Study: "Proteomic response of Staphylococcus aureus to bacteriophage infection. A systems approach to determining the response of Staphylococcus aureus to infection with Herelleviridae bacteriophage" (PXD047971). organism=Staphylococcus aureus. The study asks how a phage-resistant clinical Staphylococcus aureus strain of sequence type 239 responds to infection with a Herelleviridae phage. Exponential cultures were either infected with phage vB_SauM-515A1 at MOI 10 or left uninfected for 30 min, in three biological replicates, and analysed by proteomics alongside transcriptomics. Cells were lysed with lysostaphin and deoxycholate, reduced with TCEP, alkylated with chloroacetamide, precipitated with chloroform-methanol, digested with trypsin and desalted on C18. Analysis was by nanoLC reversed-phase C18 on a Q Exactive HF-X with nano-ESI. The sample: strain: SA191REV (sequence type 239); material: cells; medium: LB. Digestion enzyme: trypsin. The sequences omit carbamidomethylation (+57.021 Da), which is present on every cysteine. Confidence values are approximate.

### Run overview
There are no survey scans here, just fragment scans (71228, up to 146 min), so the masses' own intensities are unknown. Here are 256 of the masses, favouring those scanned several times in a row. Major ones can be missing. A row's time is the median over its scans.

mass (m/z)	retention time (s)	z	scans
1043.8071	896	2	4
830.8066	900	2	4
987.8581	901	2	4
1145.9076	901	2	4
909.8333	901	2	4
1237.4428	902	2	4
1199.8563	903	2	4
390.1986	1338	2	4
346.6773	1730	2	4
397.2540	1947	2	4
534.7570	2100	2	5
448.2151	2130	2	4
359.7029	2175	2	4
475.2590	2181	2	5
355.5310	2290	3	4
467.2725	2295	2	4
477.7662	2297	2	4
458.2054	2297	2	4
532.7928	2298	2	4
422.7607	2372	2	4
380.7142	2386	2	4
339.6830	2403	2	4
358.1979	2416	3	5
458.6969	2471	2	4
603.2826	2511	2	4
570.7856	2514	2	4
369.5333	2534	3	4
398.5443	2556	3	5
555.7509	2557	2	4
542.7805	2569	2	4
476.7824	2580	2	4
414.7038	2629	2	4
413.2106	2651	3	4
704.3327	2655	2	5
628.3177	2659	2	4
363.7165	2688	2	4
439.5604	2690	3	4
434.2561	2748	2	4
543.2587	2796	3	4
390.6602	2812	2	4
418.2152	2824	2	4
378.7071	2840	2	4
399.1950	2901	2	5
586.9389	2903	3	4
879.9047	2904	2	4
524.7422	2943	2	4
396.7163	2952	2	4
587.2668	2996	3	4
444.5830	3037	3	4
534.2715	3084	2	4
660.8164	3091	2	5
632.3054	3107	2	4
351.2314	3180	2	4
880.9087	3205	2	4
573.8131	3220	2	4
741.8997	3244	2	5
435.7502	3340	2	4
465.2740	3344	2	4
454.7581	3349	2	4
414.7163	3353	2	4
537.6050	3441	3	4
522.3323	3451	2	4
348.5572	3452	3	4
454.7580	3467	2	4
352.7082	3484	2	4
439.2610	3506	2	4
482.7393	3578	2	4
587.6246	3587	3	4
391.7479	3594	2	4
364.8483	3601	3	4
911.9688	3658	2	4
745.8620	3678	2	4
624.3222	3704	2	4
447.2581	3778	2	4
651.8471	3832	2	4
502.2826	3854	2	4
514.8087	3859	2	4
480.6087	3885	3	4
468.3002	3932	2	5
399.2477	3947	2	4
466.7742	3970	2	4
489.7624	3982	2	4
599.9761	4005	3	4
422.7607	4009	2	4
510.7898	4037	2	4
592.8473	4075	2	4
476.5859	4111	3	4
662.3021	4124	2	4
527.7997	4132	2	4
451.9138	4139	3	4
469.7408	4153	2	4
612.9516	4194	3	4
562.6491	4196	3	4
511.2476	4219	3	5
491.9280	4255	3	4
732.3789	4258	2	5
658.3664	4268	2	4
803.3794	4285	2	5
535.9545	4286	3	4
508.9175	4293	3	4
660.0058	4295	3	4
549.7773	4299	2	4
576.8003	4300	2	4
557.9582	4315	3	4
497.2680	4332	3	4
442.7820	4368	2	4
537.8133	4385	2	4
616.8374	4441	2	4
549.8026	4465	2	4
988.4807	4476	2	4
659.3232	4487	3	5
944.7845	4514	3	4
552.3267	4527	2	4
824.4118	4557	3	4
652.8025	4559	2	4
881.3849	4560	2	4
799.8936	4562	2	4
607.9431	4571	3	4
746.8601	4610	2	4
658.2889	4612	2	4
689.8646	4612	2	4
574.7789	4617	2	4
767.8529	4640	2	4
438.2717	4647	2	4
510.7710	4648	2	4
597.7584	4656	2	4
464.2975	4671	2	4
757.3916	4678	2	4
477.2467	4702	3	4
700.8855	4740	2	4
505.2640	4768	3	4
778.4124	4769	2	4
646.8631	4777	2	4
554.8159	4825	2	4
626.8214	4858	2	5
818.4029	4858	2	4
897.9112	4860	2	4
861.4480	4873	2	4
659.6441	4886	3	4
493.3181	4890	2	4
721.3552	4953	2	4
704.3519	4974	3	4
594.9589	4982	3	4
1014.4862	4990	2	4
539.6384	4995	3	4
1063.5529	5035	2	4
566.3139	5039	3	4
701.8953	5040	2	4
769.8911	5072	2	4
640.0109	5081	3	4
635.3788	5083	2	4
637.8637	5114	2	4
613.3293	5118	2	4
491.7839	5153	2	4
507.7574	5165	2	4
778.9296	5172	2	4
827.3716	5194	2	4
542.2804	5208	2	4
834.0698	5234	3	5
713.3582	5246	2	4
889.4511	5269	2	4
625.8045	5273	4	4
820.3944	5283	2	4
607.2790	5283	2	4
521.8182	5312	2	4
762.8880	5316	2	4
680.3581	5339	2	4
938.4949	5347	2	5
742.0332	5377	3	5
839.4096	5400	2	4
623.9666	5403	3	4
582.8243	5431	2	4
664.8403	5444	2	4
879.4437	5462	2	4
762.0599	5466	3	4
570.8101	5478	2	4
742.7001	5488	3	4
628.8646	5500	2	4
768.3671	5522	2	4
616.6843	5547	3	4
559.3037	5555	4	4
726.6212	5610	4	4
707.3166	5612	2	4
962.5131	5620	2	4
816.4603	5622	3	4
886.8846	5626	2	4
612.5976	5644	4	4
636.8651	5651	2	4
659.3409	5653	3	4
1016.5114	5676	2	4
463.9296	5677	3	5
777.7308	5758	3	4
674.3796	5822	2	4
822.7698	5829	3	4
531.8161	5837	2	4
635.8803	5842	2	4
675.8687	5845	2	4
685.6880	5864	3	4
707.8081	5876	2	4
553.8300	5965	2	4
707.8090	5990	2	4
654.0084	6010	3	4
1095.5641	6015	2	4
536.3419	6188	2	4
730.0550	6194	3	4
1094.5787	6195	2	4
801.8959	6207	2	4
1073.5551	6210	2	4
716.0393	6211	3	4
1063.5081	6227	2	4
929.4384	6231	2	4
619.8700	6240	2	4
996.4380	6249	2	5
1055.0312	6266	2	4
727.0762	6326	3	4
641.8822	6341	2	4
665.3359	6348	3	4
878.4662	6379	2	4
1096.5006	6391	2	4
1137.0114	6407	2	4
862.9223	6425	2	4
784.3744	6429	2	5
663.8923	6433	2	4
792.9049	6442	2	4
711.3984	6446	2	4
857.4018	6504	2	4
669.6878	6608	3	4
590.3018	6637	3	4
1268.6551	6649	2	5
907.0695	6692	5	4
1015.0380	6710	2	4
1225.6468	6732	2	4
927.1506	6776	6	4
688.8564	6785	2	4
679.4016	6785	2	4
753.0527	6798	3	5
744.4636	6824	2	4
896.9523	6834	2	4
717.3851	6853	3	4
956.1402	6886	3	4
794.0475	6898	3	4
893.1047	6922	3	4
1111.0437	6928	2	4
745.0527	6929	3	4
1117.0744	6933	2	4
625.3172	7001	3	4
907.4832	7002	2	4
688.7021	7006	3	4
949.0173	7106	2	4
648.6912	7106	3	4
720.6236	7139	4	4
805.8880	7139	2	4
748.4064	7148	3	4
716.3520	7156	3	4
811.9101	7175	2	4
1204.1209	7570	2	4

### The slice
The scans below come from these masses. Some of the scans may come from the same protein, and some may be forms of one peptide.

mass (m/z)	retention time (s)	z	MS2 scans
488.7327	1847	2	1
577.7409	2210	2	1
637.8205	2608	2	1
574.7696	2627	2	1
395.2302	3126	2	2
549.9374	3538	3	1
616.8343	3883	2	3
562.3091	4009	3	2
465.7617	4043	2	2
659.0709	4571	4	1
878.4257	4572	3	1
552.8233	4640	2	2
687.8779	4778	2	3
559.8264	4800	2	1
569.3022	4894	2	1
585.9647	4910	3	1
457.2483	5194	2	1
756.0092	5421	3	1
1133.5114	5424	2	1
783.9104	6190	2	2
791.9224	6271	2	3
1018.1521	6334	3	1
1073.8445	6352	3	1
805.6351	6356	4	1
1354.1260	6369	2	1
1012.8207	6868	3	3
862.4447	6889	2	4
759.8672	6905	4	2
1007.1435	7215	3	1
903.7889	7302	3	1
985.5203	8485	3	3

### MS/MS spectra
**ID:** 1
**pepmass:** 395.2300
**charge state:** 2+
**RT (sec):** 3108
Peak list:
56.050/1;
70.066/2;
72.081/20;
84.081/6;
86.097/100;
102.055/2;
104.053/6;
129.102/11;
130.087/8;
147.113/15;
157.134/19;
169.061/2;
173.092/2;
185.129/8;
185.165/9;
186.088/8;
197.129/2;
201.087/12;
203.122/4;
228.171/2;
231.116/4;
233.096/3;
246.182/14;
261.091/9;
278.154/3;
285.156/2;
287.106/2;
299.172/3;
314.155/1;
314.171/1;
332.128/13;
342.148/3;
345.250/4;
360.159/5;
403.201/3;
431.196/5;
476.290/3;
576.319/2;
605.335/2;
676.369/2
Peptide call: LAEMVVK (confidence 99%)
Protein: Trigger factor (tig, P66934)
Fragment ions: V immonium at 72.081; K-NH3 immonium at 84.081; L/I immonium at 86.097; E immonium at 102.055; M immonium at 104.053; y1-H2O at 129.102; y1-NH3 at 130.087; y1 at 147.113; a2 at 157.134; internal AE-CO at 173.092; b2 at 185.129; internal AE at 201.087; internal MV-CO at 203.122; y2-H2O at 228.171; internal MV at 231.116; internal EM-CO at 233.096; y2 at 246.182; internal EM at 261.091; b3 at 314.171; internal AEM at 332.128; internal EMV-H2O at 342.148; y3 at 345.250; internal EMV at 360.159; internal AEMV at 431.196; y4 at 476.290; y5 at 605.335; y6 at 676.369

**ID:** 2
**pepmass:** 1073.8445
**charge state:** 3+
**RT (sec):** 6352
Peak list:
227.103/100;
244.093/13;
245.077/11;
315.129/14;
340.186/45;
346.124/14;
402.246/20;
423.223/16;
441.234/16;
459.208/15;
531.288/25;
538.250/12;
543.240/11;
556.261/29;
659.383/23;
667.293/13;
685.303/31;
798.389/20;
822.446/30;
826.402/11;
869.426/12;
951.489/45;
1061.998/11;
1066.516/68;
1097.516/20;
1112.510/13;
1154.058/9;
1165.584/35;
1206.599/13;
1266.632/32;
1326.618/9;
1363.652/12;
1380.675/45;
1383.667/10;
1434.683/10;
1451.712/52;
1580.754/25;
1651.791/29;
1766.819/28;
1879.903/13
Peptide call: EVPELTDEIANELDAEANTVDEYKENLR (confidence 99%)
Protein: Trigger factor (tig, P66934)
Fragment ions: internal PE at 227.103; internal NE at 244.093; internal DE at 245.077; internal ANE at 315.129; internal PEL at 340.186; internal TDE at 346.124; y3 at 402.246; internal PELT at 441.234; internal ELTD at 459.208; y4 at 531.288; internal PELTD at 556.261; y5 at 659.383; internal PELTDE at 685.303; y6 at 822.446; y14²⁺ at 826.402; y7 at 951.489; y18²⁺ at 1061.998; y8 at 1066.516; y20²⁺ at 1154.058; y9 at 1165.584; y10 at 1266.632; y23²⁺ at 1326.618; y11-NH3 at 1363.652; y11 at 1380.675; y12-NH3 at 1434.683; y12 at 1451.712; y13 at 1580.754; y14 at 1651.791; y15 at 1766.819; y16 at 1879.903

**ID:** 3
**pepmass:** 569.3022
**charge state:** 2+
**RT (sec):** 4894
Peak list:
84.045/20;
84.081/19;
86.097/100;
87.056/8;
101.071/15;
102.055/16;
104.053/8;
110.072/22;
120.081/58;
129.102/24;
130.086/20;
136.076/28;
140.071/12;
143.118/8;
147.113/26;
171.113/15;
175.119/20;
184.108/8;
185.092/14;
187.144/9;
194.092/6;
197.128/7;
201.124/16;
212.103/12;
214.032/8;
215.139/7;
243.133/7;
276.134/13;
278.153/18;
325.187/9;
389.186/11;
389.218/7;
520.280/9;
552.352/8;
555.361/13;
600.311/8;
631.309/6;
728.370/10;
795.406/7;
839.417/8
Peptide call: QTLFQLEMK (confidence 99%)
Protein: Transcription antitermination protein NusB (nusB, P65577)
Fragment ions: E-H2O immonium at 84.045; K-NH3 immonium at 84.081; L/I immonium at 86.097; a1 at 101.071; E immonium at 102.055; M immonium at 104.053; F immonium at 120.081; y1-H2O at 129.102; y1-NH3 at 130.086; y1 at 147.113; internal TL-CO at 187.144; internal TL-H2O at 197.128; b2-H2O at 212.103; internal TL at 215.139; internal LE at 243.133; internal FQ at 276.134; y2 at 278.153; b3-H2O at 325.187; y3-H2O at 389.186; internal LFQ at 389.218; y4 at 520.280; b5-H2O at 600.311; y5-NH3 at 631.309; y6 at 795.406

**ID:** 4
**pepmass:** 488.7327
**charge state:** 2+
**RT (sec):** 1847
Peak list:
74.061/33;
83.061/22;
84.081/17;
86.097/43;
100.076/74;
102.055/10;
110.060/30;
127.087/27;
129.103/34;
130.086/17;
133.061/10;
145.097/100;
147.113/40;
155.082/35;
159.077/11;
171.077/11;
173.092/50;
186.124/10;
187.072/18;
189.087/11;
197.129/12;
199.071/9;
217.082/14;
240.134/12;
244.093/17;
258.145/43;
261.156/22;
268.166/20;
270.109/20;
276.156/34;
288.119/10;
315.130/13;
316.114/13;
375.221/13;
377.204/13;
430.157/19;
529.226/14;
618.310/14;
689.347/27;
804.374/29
Peptide call: ATDAENVEK (confidence 95%)
Protein: Trigger factor (tig, P66934)
Fragment ions: T immonium at 74.061; K-NH3 immonium at 84.081; E immonium at 102.055; y1-H2O at 129.103; y1-NH3 at 130.086; a2 at 145.097; y1 at 147.113; b2-H2O at 155.082; internal DA-CO at 159.077; b2 at 173.092; internal DA at 187.072; internal TD-CO at 189.087; internal TD-H2O at 199.071; internal TD at 217.082; internal EN at 244.093; y2-H2O at 258.145; b3-H2O at 270.109; y2 at 276.156; b3 at 288.119; internal AEN at 315.130; internal DAE at 316.114; y3 at 375.221; internal DAEN at 430.157; y5 at 618.310; y6 at 689.347; y7 at 804.374

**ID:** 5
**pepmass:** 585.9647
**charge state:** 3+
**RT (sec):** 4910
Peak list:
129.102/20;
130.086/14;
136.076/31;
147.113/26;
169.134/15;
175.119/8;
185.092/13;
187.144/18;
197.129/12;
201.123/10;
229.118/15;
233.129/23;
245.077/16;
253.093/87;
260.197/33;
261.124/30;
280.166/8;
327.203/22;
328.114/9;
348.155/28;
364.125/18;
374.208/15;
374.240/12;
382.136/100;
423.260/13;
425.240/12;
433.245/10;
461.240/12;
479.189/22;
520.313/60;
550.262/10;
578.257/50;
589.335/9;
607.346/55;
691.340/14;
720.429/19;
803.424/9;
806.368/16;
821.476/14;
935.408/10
Peptide call: DHEPVLDETISPYLK (confidence 99%)
Protein: Transcription antitermination protein NusB (nusB, P65577)
Fragment ions: y1-H2O at 129.102; y1-NH3 at 130.086; Y immonium at 136.076; y1 at 147.113; internal PV-CO at 169.134; internal SP at 185.092; internal PV at 197.129; internal IS at 201.123; internal LD at 229.118; internal PY-CO at 233.129; internal DE at 245.077; b2 at 253.093; y2 at 260.197; internal PY at 261.124; internal SPY at 348.155; b3-H2O at 364.125; internal PYL at 374.208; b3 at 382.136; y3 at 423.260; internal PVLD at 425.240; internal ISPY at 461.240; b4 at 479.189; y4 at 520.313; a5 at 550.262; b5 at 578.257; y5-H2O at 589.335; y5 at 607.346; b6 at 691.340; y6 at 720.429; b7 at 806.368; y7 at 821.476; b8 at 935.408

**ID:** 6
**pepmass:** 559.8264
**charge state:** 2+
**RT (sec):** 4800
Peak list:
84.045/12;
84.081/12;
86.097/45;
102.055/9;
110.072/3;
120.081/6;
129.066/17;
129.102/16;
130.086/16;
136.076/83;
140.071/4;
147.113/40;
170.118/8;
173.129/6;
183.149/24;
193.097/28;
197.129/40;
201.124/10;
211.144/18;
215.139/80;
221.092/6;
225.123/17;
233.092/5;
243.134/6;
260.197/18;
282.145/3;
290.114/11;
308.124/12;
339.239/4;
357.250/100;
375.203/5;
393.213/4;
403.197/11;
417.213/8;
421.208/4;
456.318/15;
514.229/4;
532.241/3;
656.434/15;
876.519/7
Peptide call: EIGYSIVPLK (confidence 99%)
Protein: SsrA-binding protein (smpB, P66862)
Fragment ions: E-H2O immonium at 84.045; K-NH3 immonium at 84.081; L/I immonium at 86.097; a1 at 102.055; y1-H2O at 129.102; y1-NH3 at 130.086; Y immonium at 136.076; y1 at 147.113; internal SI-CO at 173.129; internal PL-CO at 183.149; internal GY-CO at 193.097; internal VP at 197.129; internal SI at 201.124; internal PL at 211.144; a2 at 215.139; internal GY at 221.092; b2-H2O at 225.123; b2 at 243.134; y2 at 260.197; b3-H2O at 282.145; internal GYS-H2O at 290.114; internal GYS at 308.124; y3-H2O at 339.239; y3 at 357.250; internal IGYS at 421.208; y4 at 456.318; b5-H2O at 532.241; y6 at 656.434; y8 at 876.519

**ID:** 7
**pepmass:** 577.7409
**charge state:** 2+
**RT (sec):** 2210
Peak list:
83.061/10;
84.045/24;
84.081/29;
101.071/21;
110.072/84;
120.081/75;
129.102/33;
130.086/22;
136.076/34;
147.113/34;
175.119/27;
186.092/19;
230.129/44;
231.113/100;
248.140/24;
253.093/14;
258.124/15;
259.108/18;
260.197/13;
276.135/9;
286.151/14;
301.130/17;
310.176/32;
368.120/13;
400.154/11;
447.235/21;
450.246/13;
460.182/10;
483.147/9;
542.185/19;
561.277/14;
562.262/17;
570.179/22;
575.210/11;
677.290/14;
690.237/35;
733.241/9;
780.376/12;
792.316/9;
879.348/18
Peptide call: QFSDDDHYK (confidence 99%)
Protein: Transcription antitermination protein NusB (nusB, P65577)
Fragment ions: Q-NH3 immonium at 84.045; K-NH3 immonium at 84.081; a1 at 101.071; H immonium at 110.072; F immonium at 120.081; y1-H2O at 129.102; y1-NH3 at 130.086; Y immonium at 136.076; y1 at 147.113; a2 at 248.140; internal DH at 253.093; b2-H2O at 258.124; b2-NH3 at 259.108; b2 at 276.135; internal HY at 301.130; y2 at 310.176; internal DDH at 368.120; y3 at 447.235; b4-H2O at 460.182; internal DDDH at 483.147; y4 at 562.262; b5-H2O at 575.210; y5 at 677.290; b6-H2O at 690.237; y6 at 792.316; y7 at 879.348

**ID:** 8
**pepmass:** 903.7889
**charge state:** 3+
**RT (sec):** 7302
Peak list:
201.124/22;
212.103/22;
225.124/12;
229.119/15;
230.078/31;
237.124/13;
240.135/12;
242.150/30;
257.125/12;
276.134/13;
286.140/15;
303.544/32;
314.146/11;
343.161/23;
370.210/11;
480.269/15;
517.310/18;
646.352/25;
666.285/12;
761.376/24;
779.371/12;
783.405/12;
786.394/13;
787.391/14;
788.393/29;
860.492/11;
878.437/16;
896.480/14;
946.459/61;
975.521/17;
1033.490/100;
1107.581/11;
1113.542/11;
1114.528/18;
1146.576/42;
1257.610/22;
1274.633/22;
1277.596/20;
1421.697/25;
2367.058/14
Peptide call: IQQQGLDLQTYFQISGQDETQLR (confidence 99%)
Protein: Trigger factor (tig, P66934)
Fragment ions: internal IS at 201.124; b2-NH3 at 225.124; internal LD at 229.119; b2 at 242.150; internal QQ at 257.125; internal FQ at 276.134; internal GLD at 286.140; internal QQG at 314.146; b3 at 370.210; y4 at 517.310; y5 at 646.352; y6 at 761.376; b7 at 783.405; b8 at 896.480; y8 at 946.459; y9 at 1033.490; b10-H2O at 1107.581; y10 at 1146.576; y11-NH3 at 1257.610; y11 at 1274.633; y12 at 1421.697

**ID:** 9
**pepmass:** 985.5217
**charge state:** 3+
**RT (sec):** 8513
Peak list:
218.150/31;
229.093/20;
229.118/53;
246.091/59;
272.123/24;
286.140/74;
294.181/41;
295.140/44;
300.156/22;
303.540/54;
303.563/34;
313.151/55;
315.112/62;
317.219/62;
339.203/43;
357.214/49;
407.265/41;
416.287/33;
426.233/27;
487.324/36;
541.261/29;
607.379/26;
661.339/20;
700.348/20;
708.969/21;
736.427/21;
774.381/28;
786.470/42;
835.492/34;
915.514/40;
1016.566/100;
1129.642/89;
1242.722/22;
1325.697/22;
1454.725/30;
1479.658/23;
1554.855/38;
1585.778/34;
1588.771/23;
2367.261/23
Peptide call: not identified

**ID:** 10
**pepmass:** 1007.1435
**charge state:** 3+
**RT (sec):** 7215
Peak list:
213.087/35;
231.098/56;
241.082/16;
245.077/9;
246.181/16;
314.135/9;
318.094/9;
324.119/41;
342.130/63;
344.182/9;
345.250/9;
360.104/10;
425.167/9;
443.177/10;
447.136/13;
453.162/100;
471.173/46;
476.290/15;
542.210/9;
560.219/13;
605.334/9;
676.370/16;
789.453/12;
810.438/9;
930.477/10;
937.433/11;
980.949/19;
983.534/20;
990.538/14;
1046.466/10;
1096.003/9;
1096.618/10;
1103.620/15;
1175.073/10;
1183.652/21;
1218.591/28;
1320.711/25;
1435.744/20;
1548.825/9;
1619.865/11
Compared with scan 1, the neutral mass is about 2229.96 Da heavier. Shared peaks include that scan's y2, y3, y4, y5 and y6.
Peptide call: (pyro)-QETELSDDELQEAIDHSLGHLAEMVVK (confidence 99%)
Protein: Trigger factor (tig, P66934)
Fragment ions: a2 at 213.087; internal ET at 231.098; b2 at 241.082; internal DE at 245.077; y2 at 246.181; a3 at 314.135; internal SDD at 318.094; b3-H2O at 324.119; b3 at 342.130; internal TEL at 344.182; y3 at 345.250; internal DDE at 360.104; a4 at 443.177; internal SDDE at 447.136; b4-H2O at 453.162; b4 at 471.173; y4 at 476.290; y5 at 605.334; y6 at 676.370; y7 at 789.453; y15²⁺ at 810.438; y17-NH3²⁺ at 930.477; y9 at 983.534; y10 at 1096.618; y21²⁺ at 1175.073; y11 at 1183.652; y22²⁺ at 1218.591; y12 at 1320.711; y13 at 1435.744; y14 at 1548.825; y15 at 1619.865

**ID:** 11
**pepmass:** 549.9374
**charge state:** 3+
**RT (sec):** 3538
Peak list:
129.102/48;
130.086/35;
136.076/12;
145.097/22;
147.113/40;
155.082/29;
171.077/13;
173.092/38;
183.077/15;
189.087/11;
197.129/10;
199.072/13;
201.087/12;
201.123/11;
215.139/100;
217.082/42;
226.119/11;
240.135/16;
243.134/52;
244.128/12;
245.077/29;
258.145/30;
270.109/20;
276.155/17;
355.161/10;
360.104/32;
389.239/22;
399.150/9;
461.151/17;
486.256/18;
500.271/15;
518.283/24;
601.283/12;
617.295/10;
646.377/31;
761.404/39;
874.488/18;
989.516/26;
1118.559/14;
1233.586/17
Peptide call: IEATDEDIDKELEK (confidence 99%)
Protein: Trigger factor (tig, P66934)
Fragment ions: y1-H2O at 129.102; y1-NH3 at 130.086; internal AT-CO at 145.097; y1 at 147.113; internal AT-H2O at 155.082; internal AT at 173.092; internal EA-H2O at 183.077; internal TD-CO at 189.087; internal TD-H2O at 199.072; internal EA at 201.087; a2 at 215.139; internal TD at 217.082; b2 at 243.134; internal DK at 244.128; internal DE at 245.077; y2-H2O at 258.145; y2 at 276.155; internal DED at 360.104; y3 at 389.239; internal TDED at 461.151; y8-H2O²⁺ at 486.256; y4-H2O at 500.271; y4 at 518.283; y10²⁺ at 617.295; y5 at 646.377; y6 at 761.404; y7 at 874.488; y8 at 989.516; y9 at 1118.559; y10 at 1233.586

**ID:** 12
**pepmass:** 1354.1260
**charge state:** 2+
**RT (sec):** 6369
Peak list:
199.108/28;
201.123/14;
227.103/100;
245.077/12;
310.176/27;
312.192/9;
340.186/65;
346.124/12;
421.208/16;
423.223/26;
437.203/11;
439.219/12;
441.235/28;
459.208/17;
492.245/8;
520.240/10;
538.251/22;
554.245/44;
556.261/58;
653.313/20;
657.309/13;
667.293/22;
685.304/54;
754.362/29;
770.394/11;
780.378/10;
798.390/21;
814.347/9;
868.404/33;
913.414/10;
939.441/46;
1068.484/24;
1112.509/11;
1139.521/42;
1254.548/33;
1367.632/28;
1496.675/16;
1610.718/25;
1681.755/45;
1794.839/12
Against scan 2, this peptide measures about 512.27 Da lighter. Shifted by that mass: that scan's y6 to 310.176 (y2 here), y7 to 439.219 (y3 here), y8 to 554.245 (y4 here), y9 to 653.313 (y5 here), y10 to 754.362 (y6 here).
Peptide call: EVPELTDEIANELDAEANTVDEYK (confidence 90%); alternatively EVPETLDEIANELDAEANTVDEYK (confidence 10%)
Two adjacent residues could be the other way round.
Protein: Trigger factor (tig, P66934)
Fragment ions (top candidate): internal PE-CO at 199.108; a2 at 201.123; internal PE at 227.103; internal DE at 245.077; y2 at 310.176; internal PEL at 340.186; internal TDE at 346.124; y3-H2O at 421.208; b4-H2O at 437.203; y3 at 439.219; internal PELT at 441.235; internal ELTD at 459.208; y4 at 554.245; internal PELTD at 556.261; y5 at 653.313; internal PELTDE at 685.304; y6 at 754.362; y7 at 868.404; b8 at 913.414; y8 at 939.441; y9 at 1068.484; y10 at 1139.521; y11 at 1254.548; y12 at 1367.632; y13 at 1496.675; y14 at 1610.718; y15 at 1681.755; y16 at 1794.839

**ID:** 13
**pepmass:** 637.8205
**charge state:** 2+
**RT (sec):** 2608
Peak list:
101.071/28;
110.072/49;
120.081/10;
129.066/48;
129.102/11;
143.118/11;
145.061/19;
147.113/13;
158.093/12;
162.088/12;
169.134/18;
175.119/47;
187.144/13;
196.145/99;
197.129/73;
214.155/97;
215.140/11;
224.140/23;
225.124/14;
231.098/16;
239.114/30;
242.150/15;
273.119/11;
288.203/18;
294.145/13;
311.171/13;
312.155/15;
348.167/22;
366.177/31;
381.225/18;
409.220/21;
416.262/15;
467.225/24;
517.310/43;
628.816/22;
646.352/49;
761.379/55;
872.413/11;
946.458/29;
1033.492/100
Relative to scan 8, the neutral mass is about 1434.72 Da lighter. Recurring here: scan 8's y4, y5, y6, y8 and y9.
Peptide call: QISGQDETQLR (confidence 99%)
Protein: Trigger factor (tig, P66934)
Fragment ions: a1 at 101.071; internal SG at 145.061; y1-NH3 at 158.093; y1 at 175.119; a2 at 214.155; b2-H2O at 224.140; b2-NH3 at 225.124; internal ET at 231.098; b2 at 242.150; internal SGQ at 273.119; y2 at 288.203; b3-H2O at 311.171; b3-NH3 at 312.155; y3 at 416.262; y4 at 517.310; p-H2O²⁺ at 628.816; y5 at 646.352; y6 at 761.379; y7-NH3 at 872.413; y8 at 946.458; y9 at 1033.492

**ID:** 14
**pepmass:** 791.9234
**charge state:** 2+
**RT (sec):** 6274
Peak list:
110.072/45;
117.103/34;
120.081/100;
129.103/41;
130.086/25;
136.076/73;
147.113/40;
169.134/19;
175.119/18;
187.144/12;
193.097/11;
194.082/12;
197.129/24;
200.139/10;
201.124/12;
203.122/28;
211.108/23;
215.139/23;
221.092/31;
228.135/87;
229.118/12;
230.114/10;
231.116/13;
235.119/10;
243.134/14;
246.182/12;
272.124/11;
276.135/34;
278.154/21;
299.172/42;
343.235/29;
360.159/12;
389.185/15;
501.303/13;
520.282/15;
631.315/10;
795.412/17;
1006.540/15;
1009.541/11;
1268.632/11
Compared with scan 3, this peptide measures about 445.24 Da heavier. Recurring here: that scan's y1, y2, y4 and y6.
Peptide call: VQAFQTLFQLEMK (confidence 90%)
Protein: Transcription antitermination protein NusB (nusB, P65577)
Fragment ions: F immonium at 120.081; y1-H2O at 129.103; y1-NH3 at 130.086; y1 at 147.113; internal TL-CO at 187.144; internal TL-H2O at 197.129; a2 at 200.139; b2-NH3 at 211.108; internal TL at 215.139; b2 at 228.135; internal QT at 230.114; internal LE at 243.134; internal FQ at 276.135; y2 at 278.154; b3 at 299.172; y3-H2O at 389.185; y4 at 520.282; y5-NH3 at 631.315; y6 at 795.412; y8 at 1009.541

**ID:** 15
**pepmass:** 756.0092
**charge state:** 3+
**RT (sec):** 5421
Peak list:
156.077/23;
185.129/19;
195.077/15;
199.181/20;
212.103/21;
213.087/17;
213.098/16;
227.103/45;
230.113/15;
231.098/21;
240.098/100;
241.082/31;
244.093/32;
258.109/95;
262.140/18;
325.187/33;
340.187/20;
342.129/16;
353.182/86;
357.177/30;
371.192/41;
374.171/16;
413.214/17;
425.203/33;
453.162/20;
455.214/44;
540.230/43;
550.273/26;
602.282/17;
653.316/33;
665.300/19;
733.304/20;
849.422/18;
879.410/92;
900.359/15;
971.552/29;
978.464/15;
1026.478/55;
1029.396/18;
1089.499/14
Peptide call: QETELSDDELQEAIDHSLGH (confidence 90%)
Protein: Trigger factor (tig, P66934)
Fragment ions: y1 at 156.077; y2 at 213.098; a2 at 230.113; b2-H2O at 240.098; b2-NH3 at 241.082; b2 at 258.109; b3-NH3 at 342.129; internal ELQ-H2O at 353.182; internal ELQ at 371.192; y4 at 413.214; y5 at 550.273; y6 at 665.300; y8 at 849.422; b8-H2O at 900.359; y9 at 978.464; b9-H2O at 1029.396; y10-NH3 at 1089.499

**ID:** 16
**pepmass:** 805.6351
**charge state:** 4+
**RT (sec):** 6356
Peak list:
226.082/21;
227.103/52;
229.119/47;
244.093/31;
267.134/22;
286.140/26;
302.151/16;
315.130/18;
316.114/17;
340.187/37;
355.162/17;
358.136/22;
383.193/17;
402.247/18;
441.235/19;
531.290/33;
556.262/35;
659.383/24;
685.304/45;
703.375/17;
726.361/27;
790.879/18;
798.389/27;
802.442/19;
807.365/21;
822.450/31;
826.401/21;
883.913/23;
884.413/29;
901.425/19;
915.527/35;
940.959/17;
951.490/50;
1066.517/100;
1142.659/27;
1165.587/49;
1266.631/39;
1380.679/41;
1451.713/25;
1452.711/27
The same neutral mass as scan 2, in a different charge state and at about the same time. Shared peaks include scan 2's y6, y7, y8, y9, y10, y11, y12 and y14²⁺.
Peptide call: EVPELTDEIANELDAEANTVDEYKENLR (confidence 98%)
Protein: Trigger factor (tig, P66934)
Fragment ions: internal NE-H2O at 226.082; internal PE at 227.103; b2 at 229.119; internal NE at 244.093; internal ANE at 315.130; internal DAE at 316.114; internal PEL at 340.187; y3 at 402.247; internal PELT at 441.235; y4 at 531.290; internal PELTD at 556.262; y5 at 659.383; internal PELTDE at 685.304; y12²⁺ at 726.361; y13²⁺ at 790.879; y6 at 822.450; y14²⁺ at 826.401; y15²⁺ at 883.913; y15²⁺+i at 884.413; y7 at 951.490; y8 at 1066.517; y9 at 1165.587; y10 at 1266.631; y11 at 1380.679; y12 at 1451.713; y12+i at 1452.711

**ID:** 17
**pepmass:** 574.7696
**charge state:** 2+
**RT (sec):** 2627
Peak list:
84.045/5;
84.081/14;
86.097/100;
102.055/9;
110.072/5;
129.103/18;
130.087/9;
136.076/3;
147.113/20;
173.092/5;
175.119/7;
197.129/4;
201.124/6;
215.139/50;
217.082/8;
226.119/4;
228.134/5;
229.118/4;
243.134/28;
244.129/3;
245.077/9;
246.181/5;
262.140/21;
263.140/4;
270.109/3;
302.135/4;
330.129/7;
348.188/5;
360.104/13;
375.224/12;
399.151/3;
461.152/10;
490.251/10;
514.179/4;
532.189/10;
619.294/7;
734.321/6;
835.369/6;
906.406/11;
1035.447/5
Relative to scan 11, the neutral mass is about 499.27 Da lighter. Recurring here: scan 11's b2 and y1. Shifted by that mass: scan 11's y6 to 262.140 (y2 here), y7 to 375.224 (y3 here), y8 to 490.251 (y4 here), y9 to 619.294 (y5 here), y10 to 734.321 (y6 here).
Peptide call: IEATDEDIDK (confidence 99%)
Protein: Trigger factor (tig, P66934)
Fragment ions: E-H2O immonium at 84.045; K-NH3 immonium at 84.081; L/I immonium at 86.097; E immonium at 102.055; y1-H2O at 129.103; y1-NH3 at 130.087; y1 at 147.113; internal AT at 173.092; internal DI-CO at 201.124; a2 at 215.139; internal TD at 217.082; internal DI at 229.118; b2 at 243.134; y2-H2O at 244.129; internal DE at 245.077; y2 at 262.140; internal EAT at 302.135; internal DED at 360.104; y3 at 375.224; internal TDED at 461.152; y4 at 490.251; y5 at 619.294; y6 at 734.321; y7 at 835.369; y8 at 906.406; y9 at 1035.447

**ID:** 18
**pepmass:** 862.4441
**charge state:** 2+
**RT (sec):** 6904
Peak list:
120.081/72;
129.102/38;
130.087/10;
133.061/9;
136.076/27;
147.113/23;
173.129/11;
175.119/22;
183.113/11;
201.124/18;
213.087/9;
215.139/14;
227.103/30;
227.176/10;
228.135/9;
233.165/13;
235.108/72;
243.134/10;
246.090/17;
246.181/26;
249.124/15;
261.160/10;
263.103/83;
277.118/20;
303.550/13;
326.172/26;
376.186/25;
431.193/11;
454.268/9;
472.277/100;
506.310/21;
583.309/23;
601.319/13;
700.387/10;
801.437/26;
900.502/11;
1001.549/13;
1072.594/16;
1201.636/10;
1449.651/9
Peptide call: DFIFEATVTVEPEVK (confidence 99%)
Protein: Trigger factor (tig, P66934)
Fragment ions: F immonium at 120.081; y1-H2O at 129.102; y1-NH3 at 130.087; y1 at 147.113; internal TV-CO at 173.129; internal TV-H2O at 183.113; internal TV at 201.124; internal EP at 227.103; internal FI-CO at 233.165; a2 at 235.108; y2 at 246.181; internal FE-CO at 249.124; internal FI at 261.160; b2 at 263.103; internal FE at 277.118; internal VEP at 326.172; b3 at 376.186; y4-H2O at 454.268; y4 at 472.277; y5-H2O at 583.309; y5 at 601.319; y6 at 700.387; y7 at 801.437; y8 at 900.502; y9 at 1001.549; y10 at 1072.594; y11 at 1201.636

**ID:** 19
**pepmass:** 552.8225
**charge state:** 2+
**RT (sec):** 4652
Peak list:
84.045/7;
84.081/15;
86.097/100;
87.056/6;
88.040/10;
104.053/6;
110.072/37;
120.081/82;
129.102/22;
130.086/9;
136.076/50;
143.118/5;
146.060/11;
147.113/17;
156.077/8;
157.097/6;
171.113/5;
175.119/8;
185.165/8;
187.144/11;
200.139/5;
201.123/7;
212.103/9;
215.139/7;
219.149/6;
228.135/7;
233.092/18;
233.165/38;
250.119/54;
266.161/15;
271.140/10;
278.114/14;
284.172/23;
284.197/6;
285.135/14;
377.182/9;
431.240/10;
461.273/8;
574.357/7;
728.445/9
Peptide call: FINGVLSNIK (confidence 90%)
Protein: Transcription antitermination protein NusB (nusB, P65577)
Fragment ions: K-NH3 immonium at 84.081; L/I immonium at 86.097; N immonium at 87.056; F immonium at 120.081; y1-H2O at 129.102; y1-NH3 at 130.086; y1 at 147.113; a2 at 233.165; internal NGV at 271.140; y4 at 461.273; y5 at 574.357

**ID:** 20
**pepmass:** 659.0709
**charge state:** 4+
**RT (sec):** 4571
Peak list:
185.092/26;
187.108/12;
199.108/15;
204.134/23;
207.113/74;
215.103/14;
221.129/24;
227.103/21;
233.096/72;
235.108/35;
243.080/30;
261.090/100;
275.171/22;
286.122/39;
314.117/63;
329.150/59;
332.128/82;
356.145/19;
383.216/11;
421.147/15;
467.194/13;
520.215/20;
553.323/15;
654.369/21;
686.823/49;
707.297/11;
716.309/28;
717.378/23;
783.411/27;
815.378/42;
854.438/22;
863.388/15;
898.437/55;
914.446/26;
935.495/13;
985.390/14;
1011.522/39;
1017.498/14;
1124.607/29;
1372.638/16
Peptide call: VDEEKDVVVTFPEEYHAEELAGK (confidence 90%)
Protein: Trigger factor (tig, P66934)
Fragment ions: a2 at 187.108; y2 at 204.134; b2 at 215.103; y3 at 275.171; internal PEE at 356.145; y12²⁺ at 686.823; b6 at 716.309; y7 at 717.378; b7 at 815.378; y8 at 854.438; b8 at 914.446; y9 at 1017.498; y12 at 1372.638

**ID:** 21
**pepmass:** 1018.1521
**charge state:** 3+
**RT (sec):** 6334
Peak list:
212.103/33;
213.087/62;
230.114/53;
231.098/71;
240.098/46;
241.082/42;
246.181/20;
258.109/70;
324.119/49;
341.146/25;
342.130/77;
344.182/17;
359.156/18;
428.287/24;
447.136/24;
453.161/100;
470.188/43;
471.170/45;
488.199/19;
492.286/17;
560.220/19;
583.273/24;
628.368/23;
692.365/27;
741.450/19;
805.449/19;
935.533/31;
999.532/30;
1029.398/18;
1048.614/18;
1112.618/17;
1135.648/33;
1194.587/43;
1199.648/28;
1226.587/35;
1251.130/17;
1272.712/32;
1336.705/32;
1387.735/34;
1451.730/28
Relative to scan 15, the neutral mass is about 786.43 Da heavier. The peaks in common include that scan's b2. Shifted by that mass: that scan's y2 to 999.532 (y9 here), y4 to 1199.648 (y11 here), y5 to 1336.705 (y12 here), y6 to 1451.730 (y13 here).
Peptide call: QETELSDDELQEAIDHSLGHLAEM(ox)VVK (confidence 99%)
Protein: Trigger factor (tig, P66934)
Fragment ions: internal ET-H2O at 213.087; a2 at 230.114; internal ET at 231.098; b2-H2O at 240.098; b2-NH3 at 241.082; y2 at 246.181; b2 at 258.109; b3-H2O at 341.146; b3-NH3 at 342.130; internal TEL at 344.182; b3 at 359.156; y4-CH4SO at 428.287; internal SDDE at 447.136; b4-H2O at 470.188; b4-NH3 at 471.170; b4 at 488.199; y4 at 492.286; b5-H2O at 583.273; y6-CH4SO at 628.368; y6 at 692.365; y7-CH4SO at 741.450; y7 at 805.449; y9-CH4SO at 935.533; y9 at 999.532; b9-H2O at 1029.398; y10-CH4SO at 1048.614; y10 at 1112.618; y11-CH4SO at 1135.648; y22-CH4SO²⁺ at 1194.587; y11 at 1199.648; y22²⁺ at 1226.587; y12-CH4SO at 1272.712; y12 at 1336.705; y13-CH4SO at 1387.735; y13 at 1451.730

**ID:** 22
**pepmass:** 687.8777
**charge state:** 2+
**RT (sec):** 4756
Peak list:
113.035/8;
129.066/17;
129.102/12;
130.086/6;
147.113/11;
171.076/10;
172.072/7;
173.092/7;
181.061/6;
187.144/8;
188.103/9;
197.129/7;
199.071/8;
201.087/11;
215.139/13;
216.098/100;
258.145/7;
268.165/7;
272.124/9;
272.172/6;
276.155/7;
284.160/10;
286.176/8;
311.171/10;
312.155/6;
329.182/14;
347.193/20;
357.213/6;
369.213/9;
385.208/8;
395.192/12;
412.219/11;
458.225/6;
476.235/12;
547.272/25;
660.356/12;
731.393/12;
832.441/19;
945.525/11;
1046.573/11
Peptide call: TNLTLTAIAEAEK (confidence 99%)
Protein: Trigger factor (tig, P66934)
Fragment ions: y1-H2O at 129.102; y1-NH3 at 130.086; y1 at 147.113; internal TA at 173.092; internal LT-CO at 187.144; a2 at 188.103; internal LT-H2O at 197.129; b2-NH3 at 199.071; internal AE at 201.087; internal LT at 215.139; b2 at 216.098; y2-H2O at 258.145; internal LTA-H2O at 268.165; internal AEA at 272.124; y2 at 276.155; internal LTA at 286.176; b3-H2O at 311.171; b3-NH3 at 312.155; b3 at 329.182; y3 at 347.193; internal TAIA at 357.213; internal AIAE at 385.208; b4-H2O at 412.219; y4-H2O at 458.225; y4 at 476.235; y5 at 547.272; y6 at 660.356; y7 at 731.393; y8 at 832.441; y9 at 945.525; y10 at 1046.573

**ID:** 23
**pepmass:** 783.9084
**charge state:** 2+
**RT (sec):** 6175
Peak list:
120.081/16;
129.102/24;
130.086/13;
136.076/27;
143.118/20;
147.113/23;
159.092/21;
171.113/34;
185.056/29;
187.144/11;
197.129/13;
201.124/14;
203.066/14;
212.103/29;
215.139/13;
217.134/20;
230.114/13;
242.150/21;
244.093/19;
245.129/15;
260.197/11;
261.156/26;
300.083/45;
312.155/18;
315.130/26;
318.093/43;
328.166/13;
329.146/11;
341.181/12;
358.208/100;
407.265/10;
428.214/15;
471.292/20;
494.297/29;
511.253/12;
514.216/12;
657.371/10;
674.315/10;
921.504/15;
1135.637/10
Peptide call: DSDLTINEAISFIK via the M+1 peak (confidence 99%)
Protein: Transcription antitermination protein NusB (nusB, P65577)
Fragment ions: F immonium at 120.081; y1-H2O at 129.102; y1-NH3 at 130.086; y1 at 147.113; b2-H2O at 185.056; b2 at 203.066; y2 at 260.197; b3-H2O at 300.083; internal NEA at 315.130; b3 at 318.093; y3 at 407.265; internal INEA at 428.214; y4 at 494.297; b5-H2O at 514.216; y8 at 921.504; y10 at 1135.637

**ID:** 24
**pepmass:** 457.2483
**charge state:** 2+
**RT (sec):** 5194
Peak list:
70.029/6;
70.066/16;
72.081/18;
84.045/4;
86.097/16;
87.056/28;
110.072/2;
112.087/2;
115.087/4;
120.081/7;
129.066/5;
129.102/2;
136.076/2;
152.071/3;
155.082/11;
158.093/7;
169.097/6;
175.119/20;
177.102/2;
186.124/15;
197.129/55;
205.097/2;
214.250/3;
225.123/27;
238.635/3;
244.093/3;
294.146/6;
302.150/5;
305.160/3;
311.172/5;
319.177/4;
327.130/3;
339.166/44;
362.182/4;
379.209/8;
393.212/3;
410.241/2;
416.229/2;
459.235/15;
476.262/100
Peptide call: (pyro)-QINVPGFR (confidence 99%)
Protein: Trigger factor (tig, P66934)
Fragment ions: P immonium at 70.066; V immonium at 72.081; a1 at 84.045; L/I immonium at 86.097; N immonium at 87.056; R-NH3 immonium at 112.087; F immonium at 120.081; internal PG at 155.082; y1-NH3 at 158.093; y1 at 175.119; internal GF-CO at 177.102; a2 at 197.129; internal GF at 205.097; b2 at 225.123; y4²⁺ at 238.635; internal PGF at 302.150; y2-NH3 at 305.160; a3 at 311.172; b3 at 339.166; y3-NH3 at 362.182; y3 at 379.209; y4-NH3 at 459.235; y4 at 476.262

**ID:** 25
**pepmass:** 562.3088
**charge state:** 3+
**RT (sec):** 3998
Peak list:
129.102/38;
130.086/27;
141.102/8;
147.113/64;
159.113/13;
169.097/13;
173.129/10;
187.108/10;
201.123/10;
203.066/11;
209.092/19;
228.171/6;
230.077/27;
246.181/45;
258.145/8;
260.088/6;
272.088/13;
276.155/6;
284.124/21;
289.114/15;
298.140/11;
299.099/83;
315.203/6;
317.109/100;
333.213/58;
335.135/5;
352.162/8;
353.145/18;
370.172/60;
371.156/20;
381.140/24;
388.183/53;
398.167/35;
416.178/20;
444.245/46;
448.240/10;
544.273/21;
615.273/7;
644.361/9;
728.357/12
Peptide call: KEGNEGLLTVTVPAEK (confidence 90%)
Protein: Trigger factor (tig, P66934)
Fragment ions: y1-H2O at 129.102; y1-NH3 at 130.086; y1 at 147.113; b2 at 258.145; y2 at 276.155; b3-NH3 at 298.140; y4 at 444.245; b6 at 615.273; y6 at 644.361; b7 at 728.357

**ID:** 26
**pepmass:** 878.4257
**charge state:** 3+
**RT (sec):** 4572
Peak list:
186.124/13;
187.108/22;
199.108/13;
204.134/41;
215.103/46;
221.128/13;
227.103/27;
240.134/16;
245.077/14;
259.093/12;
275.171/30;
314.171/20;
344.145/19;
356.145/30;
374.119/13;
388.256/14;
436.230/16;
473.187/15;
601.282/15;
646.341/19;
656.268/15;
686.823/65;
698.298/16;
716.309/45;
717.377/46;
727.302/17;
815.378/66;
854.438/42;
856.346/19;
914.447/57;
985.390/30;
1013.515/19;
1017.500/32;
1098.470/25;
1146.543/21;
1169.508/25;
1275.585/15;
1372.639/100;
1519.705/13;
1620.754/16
Same neutral mass as scan 20, in a different charge state and at about the same time. The peaks in common include scan 20's b8, y2, y3, y7, y8, y9, y12 and y12²⁺.
Peptide call: VDEEKDVVVTFPEEYHAEELAGK (confidence 99%)
Protein: Trigger factor (tig, P66934)
Fragment ions: y2-H2O at 186.124; a2 at 187.108; internal PE-CO at 199.108; y2 at 204.134; b2 at 215.103; internal PE at 227.103; internal DE at 245.077; internal EE at 259.093; y3 at 275.171; internal DVV at 314.171; b3 at 344.145; internal PEE at 356.145; internal DEE at 374.119; y4 at 388.256; b4 at 473.187; b5 at 601.282; y6 at 646.341; internal PEEYH at 656.268; y12²⁺ at 686.823; b6-H2O at 698.298; b6 at 716.309; y7 at 717.377; internal PEEYHA at 727.302; b7 at 815.378; y8 at 854.438; b8 at 914.447; b9 at 1013.515; y9 at 1017.500; y10 at 1146.543; y11 at 1275.585; y12 at 1372.639; y13 at 1519.705; y14 at 1620.754

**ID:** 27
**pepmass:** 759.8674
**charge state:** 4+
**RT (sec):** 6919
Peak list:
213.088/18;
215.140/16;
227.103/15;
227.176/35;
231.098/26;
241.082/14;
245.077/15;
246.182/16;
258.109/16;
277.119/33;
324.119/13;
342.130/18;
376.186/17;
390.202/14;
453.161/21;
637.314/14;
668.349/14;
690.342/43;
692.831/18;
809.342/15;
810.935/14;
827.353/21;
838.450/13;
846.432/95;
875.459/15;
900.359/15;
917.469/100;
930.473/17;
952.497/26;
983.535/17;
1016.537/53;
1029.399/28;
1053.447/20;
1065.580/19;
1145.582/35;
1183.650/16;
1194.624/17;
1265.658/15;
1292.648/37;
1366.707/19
Relative to scan 21, the neutral mass is about 15.99 Da lighter. Shared peaks include that scan's b2 and y2. Moved by the same mass: scan 21's y9 to 983.535, y11 to 1183.650.
Peptide call: QETELSDDELQEAIDHSLGHLAEMVVK (confidence 60%)
Protein: Trigger factor (tig, P66934), if the peptide is right
Fragment ions: b2-NH3 at 241.082; y2 at 246.182; b2 at 258.109; b3-NH3 at 342.130; b8-H2O at 900.359; y17-NH3²⁺ at 930.473; y9 at 983.535; b9-H2O at 1029.399; y11 at 1183.650
Likely interfering peptide: ILFEVAGVSEEVAR [z=2] - b2 at 227.176; y6 at 690.342; y8 at 846.432; y9 at 917.469; y10 at 1016.537; y11 at 1145.582; y12 at 1292.648

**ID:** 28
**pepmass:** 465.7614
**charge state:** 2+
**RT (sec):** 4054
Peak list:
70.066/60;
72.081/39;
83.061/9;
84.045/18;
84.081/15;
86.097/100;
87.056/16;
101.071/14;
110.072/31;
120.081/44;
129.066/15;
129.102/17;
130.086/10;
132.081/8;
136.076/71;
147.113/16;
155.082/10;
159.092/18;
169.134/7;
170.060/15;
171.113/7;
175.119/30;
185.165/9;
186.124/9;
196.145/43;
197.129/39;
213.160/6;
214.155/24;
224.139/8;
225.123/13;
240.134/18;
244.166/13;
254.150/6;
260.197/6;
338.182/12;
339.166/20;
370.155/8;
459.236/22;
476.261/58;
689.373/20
Peptide call: QINVPGFR (confidence 90%)
Protein: Trigger factor (tig, P66934)
Fragment ions: P immonium at 70.066; V immonium at 72.081; Q-NH3 immonium at 84.045; L/I immonium at 86.097; N immonium at 87.056; a1 at 101.071; F immonium at 120.081; internal PG at 155.082; internal VP-CO at 169.134; y1 at 175.119; internal VP at 197.129; a2 at 214.155; b2-H2O at 224.139; b2-NH3 at 225.123; internal VPG at 254.150; b3-H2O at 338.182; b3-NH3 at 339.166; y4-NH3 at 459.236; y4 at 476.261; y6 at 689.373

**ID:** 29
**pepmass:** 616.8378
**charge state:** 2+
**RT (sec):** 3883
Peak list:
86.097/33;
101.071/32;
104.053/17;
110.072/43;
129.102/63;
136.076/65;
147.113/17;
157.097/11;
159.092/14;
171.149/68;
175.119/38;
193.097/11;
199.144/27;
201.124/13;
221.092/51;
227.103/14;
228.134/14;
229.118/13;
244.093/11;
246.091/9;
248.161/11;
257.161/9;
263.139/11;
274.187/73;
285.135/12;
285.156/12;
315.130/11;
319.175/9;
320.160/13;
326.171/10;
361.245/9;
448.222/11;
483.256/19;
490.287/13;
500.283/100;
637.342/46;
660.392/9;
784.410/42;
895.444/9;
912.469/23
Peptide call: VVMNEAVELTK (confidence 80%)
Protein: Transcription antitermination protein NusB (nusB, P65577), if the peptide is right
Fragment ions: L/I immonium at 86.097; M immonium at 104.053; y1-H2O at 129.102; y1 at 147.113; a2 at 171.149; b2 at 199.144; y2 at 248.161; internal NEA at 315.130; y3 at 361.245; y4 at 490.287; y6 at 660.392

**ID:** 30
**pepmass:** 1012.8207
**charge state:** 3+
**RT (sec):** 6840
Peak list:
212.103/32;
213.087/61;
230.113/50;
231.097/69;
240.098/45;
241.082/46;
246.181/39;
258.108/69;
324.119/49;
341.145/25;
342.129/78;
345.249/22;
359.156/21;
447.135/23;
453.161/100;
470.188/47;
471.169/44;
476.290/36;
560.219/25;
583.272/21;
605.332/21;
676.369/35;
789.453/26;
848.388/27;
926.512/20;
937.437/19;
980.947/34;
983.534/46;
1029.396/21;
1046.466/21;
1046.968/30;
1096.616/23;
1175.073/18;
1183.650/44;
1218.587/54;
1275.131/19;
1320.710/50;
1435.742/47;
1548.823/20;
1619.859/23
Compared with scan 21, this peptide measures about 15.99 Da lighter. The peaks in common include that scan's b2, b3 and y2. Shifted by that mass: scan 21's y4 to 476.290, y6 to 676.369, y7 to 789.453, y9 to 983.534, y10 to 1096.616.
Peptide call: QETELSDDELQEAIDHSLGHLAEMVVK (confidence 99%)
Protein: Trigger factor (tig, P66934)
Fragment ions: internal ET-H2O at 213.087; a2 at 230.113; internal ET at 231.097; b2-H2O at 240.098; b2-NH3 at 241.082; y2 at 246.181; b2 at 258.108; b3-H2O at 341.145; b3-NH3 at 342.129; y3 at 345.249; b3 at 359.156; internal SDDE at 447.135; b4-H2O at 470.188; b4-NH3 at 471.169; y4 at 476.290; b5-H2O at 583.272; y5 at 605.332; y6 at 676.369; y7 at 789.453; y8 at 926.512; y9 at 983.534; b9-H2O at 1029.396; b19-H2O²⁺ at 1046.968; y10 at 1096.616; y21²⁺ at 1175.073; y11 at 1183.650; y22²⁺ at 1218.587; y23²⁺ at 1275.131; y12 at 1320.710; y13 at 1435.742; y14 at 1548.823; y15 at 1619.859

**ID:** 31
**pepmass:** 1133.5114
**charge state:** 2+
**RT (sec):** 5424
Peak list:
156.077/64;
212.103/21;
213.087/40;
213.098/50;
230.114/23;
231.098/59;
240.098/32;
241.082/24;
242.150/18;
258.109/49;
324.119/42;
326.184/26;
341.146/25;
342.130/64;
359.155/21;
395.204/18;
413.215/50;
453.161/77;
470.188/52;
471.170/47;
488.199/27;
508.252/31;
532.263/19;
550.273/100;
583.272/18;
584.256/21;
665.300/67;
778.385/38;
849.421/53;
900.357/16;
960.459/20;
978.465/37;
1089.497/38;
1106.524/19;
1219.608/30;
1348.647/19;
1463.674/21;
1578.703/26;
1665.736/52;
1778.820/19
The same neutral mass as scan 15, at another charge and at about the same time. Shared peaks include that scan's b2, y1, y2, y4, y5, y6, y8 and y9.
Peptide call: QETELSDDELQEAIDHSLGH (confidence 99%)
Protein: Trigger factor (tig, P66934)
Fragment ions: y1 at 156.077; internal ET-H2O at 213.087; y2 at 213.098; a2 at 230.114; internal ET at 231.098; b2-H2O at 240.098; b2-NH3 at 241.082; internal LQ at 242.150; b2 at 258.109; y3 at 326.184; b3-H2O at 341.146; b3-NH3 at 342.130; b3 at 359.155; y4-H2O at 395.204; y4 at 413.215; b4-H2O at 470.188; b4-NH3 at 471.170; b4 at 488.199; y5-H2O at 532.263; y5 at 550.273; b5-H2O at 583.272; b5-NH3 at 584.256; y6 at 665.300; y7 at 778.385; y8 at 849.421; b8-H2O at 900.357; y9-H2O at 960.459; y9 at 978.465; y10-NH3 at 1089.497; y10 at 1106.524; y11 at 1219.608; y12 at 1348.647; y13 at 1463.674; y14 at 1578.703; y15 at 1665.736; y16 at 1778.820

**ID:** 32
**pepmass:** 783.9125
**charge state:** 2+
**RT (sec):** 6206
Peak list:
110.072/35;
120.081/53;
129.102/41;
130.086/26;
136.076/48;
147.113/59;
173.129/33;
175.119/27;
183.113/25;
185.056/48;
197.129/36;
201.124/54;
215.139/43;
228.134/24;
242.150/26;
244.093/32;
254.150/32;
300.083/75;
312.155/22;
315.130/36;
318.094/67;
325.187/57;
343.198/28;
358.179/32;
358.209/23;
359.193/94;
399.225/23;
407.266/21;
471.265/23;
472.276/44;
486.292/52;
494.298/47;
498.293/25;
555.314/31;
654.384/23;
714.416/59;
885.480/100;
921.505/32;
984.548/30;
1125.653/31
Peptide call: DSDLTINEAISFIK via the M+1 peak (confidence 90%)
Protein: Transcription antitermination protein NusB (nusB, P65577)
Fragment ions: F immonium at 120.081; y1-H2O at 129.102; y1-NH3 at 130.086; y1 at 147.113; b2-H2O at 185.056; b3-H2O at 300.083; internal NEA at 315.130; b3 at 318.094; y3 at 407.266; y4 at 494.298; y8 at 921.505

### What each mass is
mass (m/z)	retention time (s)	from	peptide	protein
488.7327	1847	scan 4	ATDAENVEK	tig
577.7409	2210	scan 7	QFSDDDHYK	nusB
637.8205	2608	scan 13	QISGQDETQLR	tig
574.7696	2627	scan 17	IEATDEDIDK	tig
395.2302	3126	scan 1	LAEMVVK	tig
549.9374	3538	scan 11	IEATDEDIDKELEK	tig
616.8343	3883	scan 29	VVMNEAVELTK (uncertain)	nusB, if the peptide is right
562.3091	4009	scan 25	KEGNEGLLTVTVPAEK	tig
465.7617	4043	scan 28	QINVPGFR	tig
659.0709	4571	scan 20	VDEEKDVVVTFPEEYHAEELAGK	tig
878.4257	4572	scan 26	VDEEKDVVVTFPEEYHAEELAGK	tig
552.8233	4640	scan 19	FINGVLSNIK	nusB
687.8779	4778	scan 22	TNLTLTAIAEAEK	tig
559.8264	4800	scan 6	EIGYSIVPLK	smpB
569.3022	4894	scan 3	QTLFQLEMK	nusB
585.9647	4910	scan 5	DHEPVLDETISPYLK	nusB
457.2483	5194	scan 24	(pyro)-QINVPGFR	tig
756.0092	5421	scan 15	QETELSDDELQEAIDHSLGH	tig
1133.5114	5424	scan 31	QETELSDDELQEAIDHSLGH	tig
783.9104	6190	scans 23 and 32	DSDLTINEAISFIK via the M+1 peak	nusB
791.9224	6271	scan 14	VQAFQTLFQLEMK	nusB
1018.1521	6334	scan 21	QETELSDDELQEAIDHSLGHLAEM(ox)VVK	tig
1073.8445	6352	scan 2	EVPELTDEIANELDAEANTVDEYKENLR	tig
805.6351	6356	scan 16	EVPELTDEIANELDAEANTVDEYKENLR	tig
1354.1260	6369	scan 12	EVPELTDEIANELDAEANTVDEYK	tig
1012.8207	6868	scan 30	QETELSDDELQEAIDHSLGHLAEMVVK	tig
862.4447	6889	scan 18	DFIFEATVTVEPEVK	tig
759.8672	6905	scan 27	QETELSDDELQEAIDHSLGHLAEMVVK (uncertain)	tig, if the peptide is right
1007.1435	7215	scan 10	(pyro)-QETELSDDELQEAIDHSLGHLAEMVVK	tig
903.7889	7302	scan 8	IQQQGLDLQTYFQISGQDETQLR	tig
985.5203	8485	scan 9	unassigned	-

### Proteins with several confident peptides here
- Scans 1, 2, 4, 8, 10, 11, 12, 13, 15, 16, 17, 18, 20, 21, 22, 24, 25, 26, 28, 30 and 31: 15 peptides of Trigger factor (tig, P66934). These scans cover residues 8-23, 38-45, 103-117, 129-155, 209-231, 246-273, 281-289, 324-346 and 359-385 of its 433 residues. Scan 27 may belong here too.
- Scans 3, 5, 7, 14, 19, 23 and 32: 6 peptides of Transcription antitermination protein NusB (nusB, P65577). These scans cover residues 8-34, 54-68 and 110-128 of its 129 residues. Scan 29 may belong here too.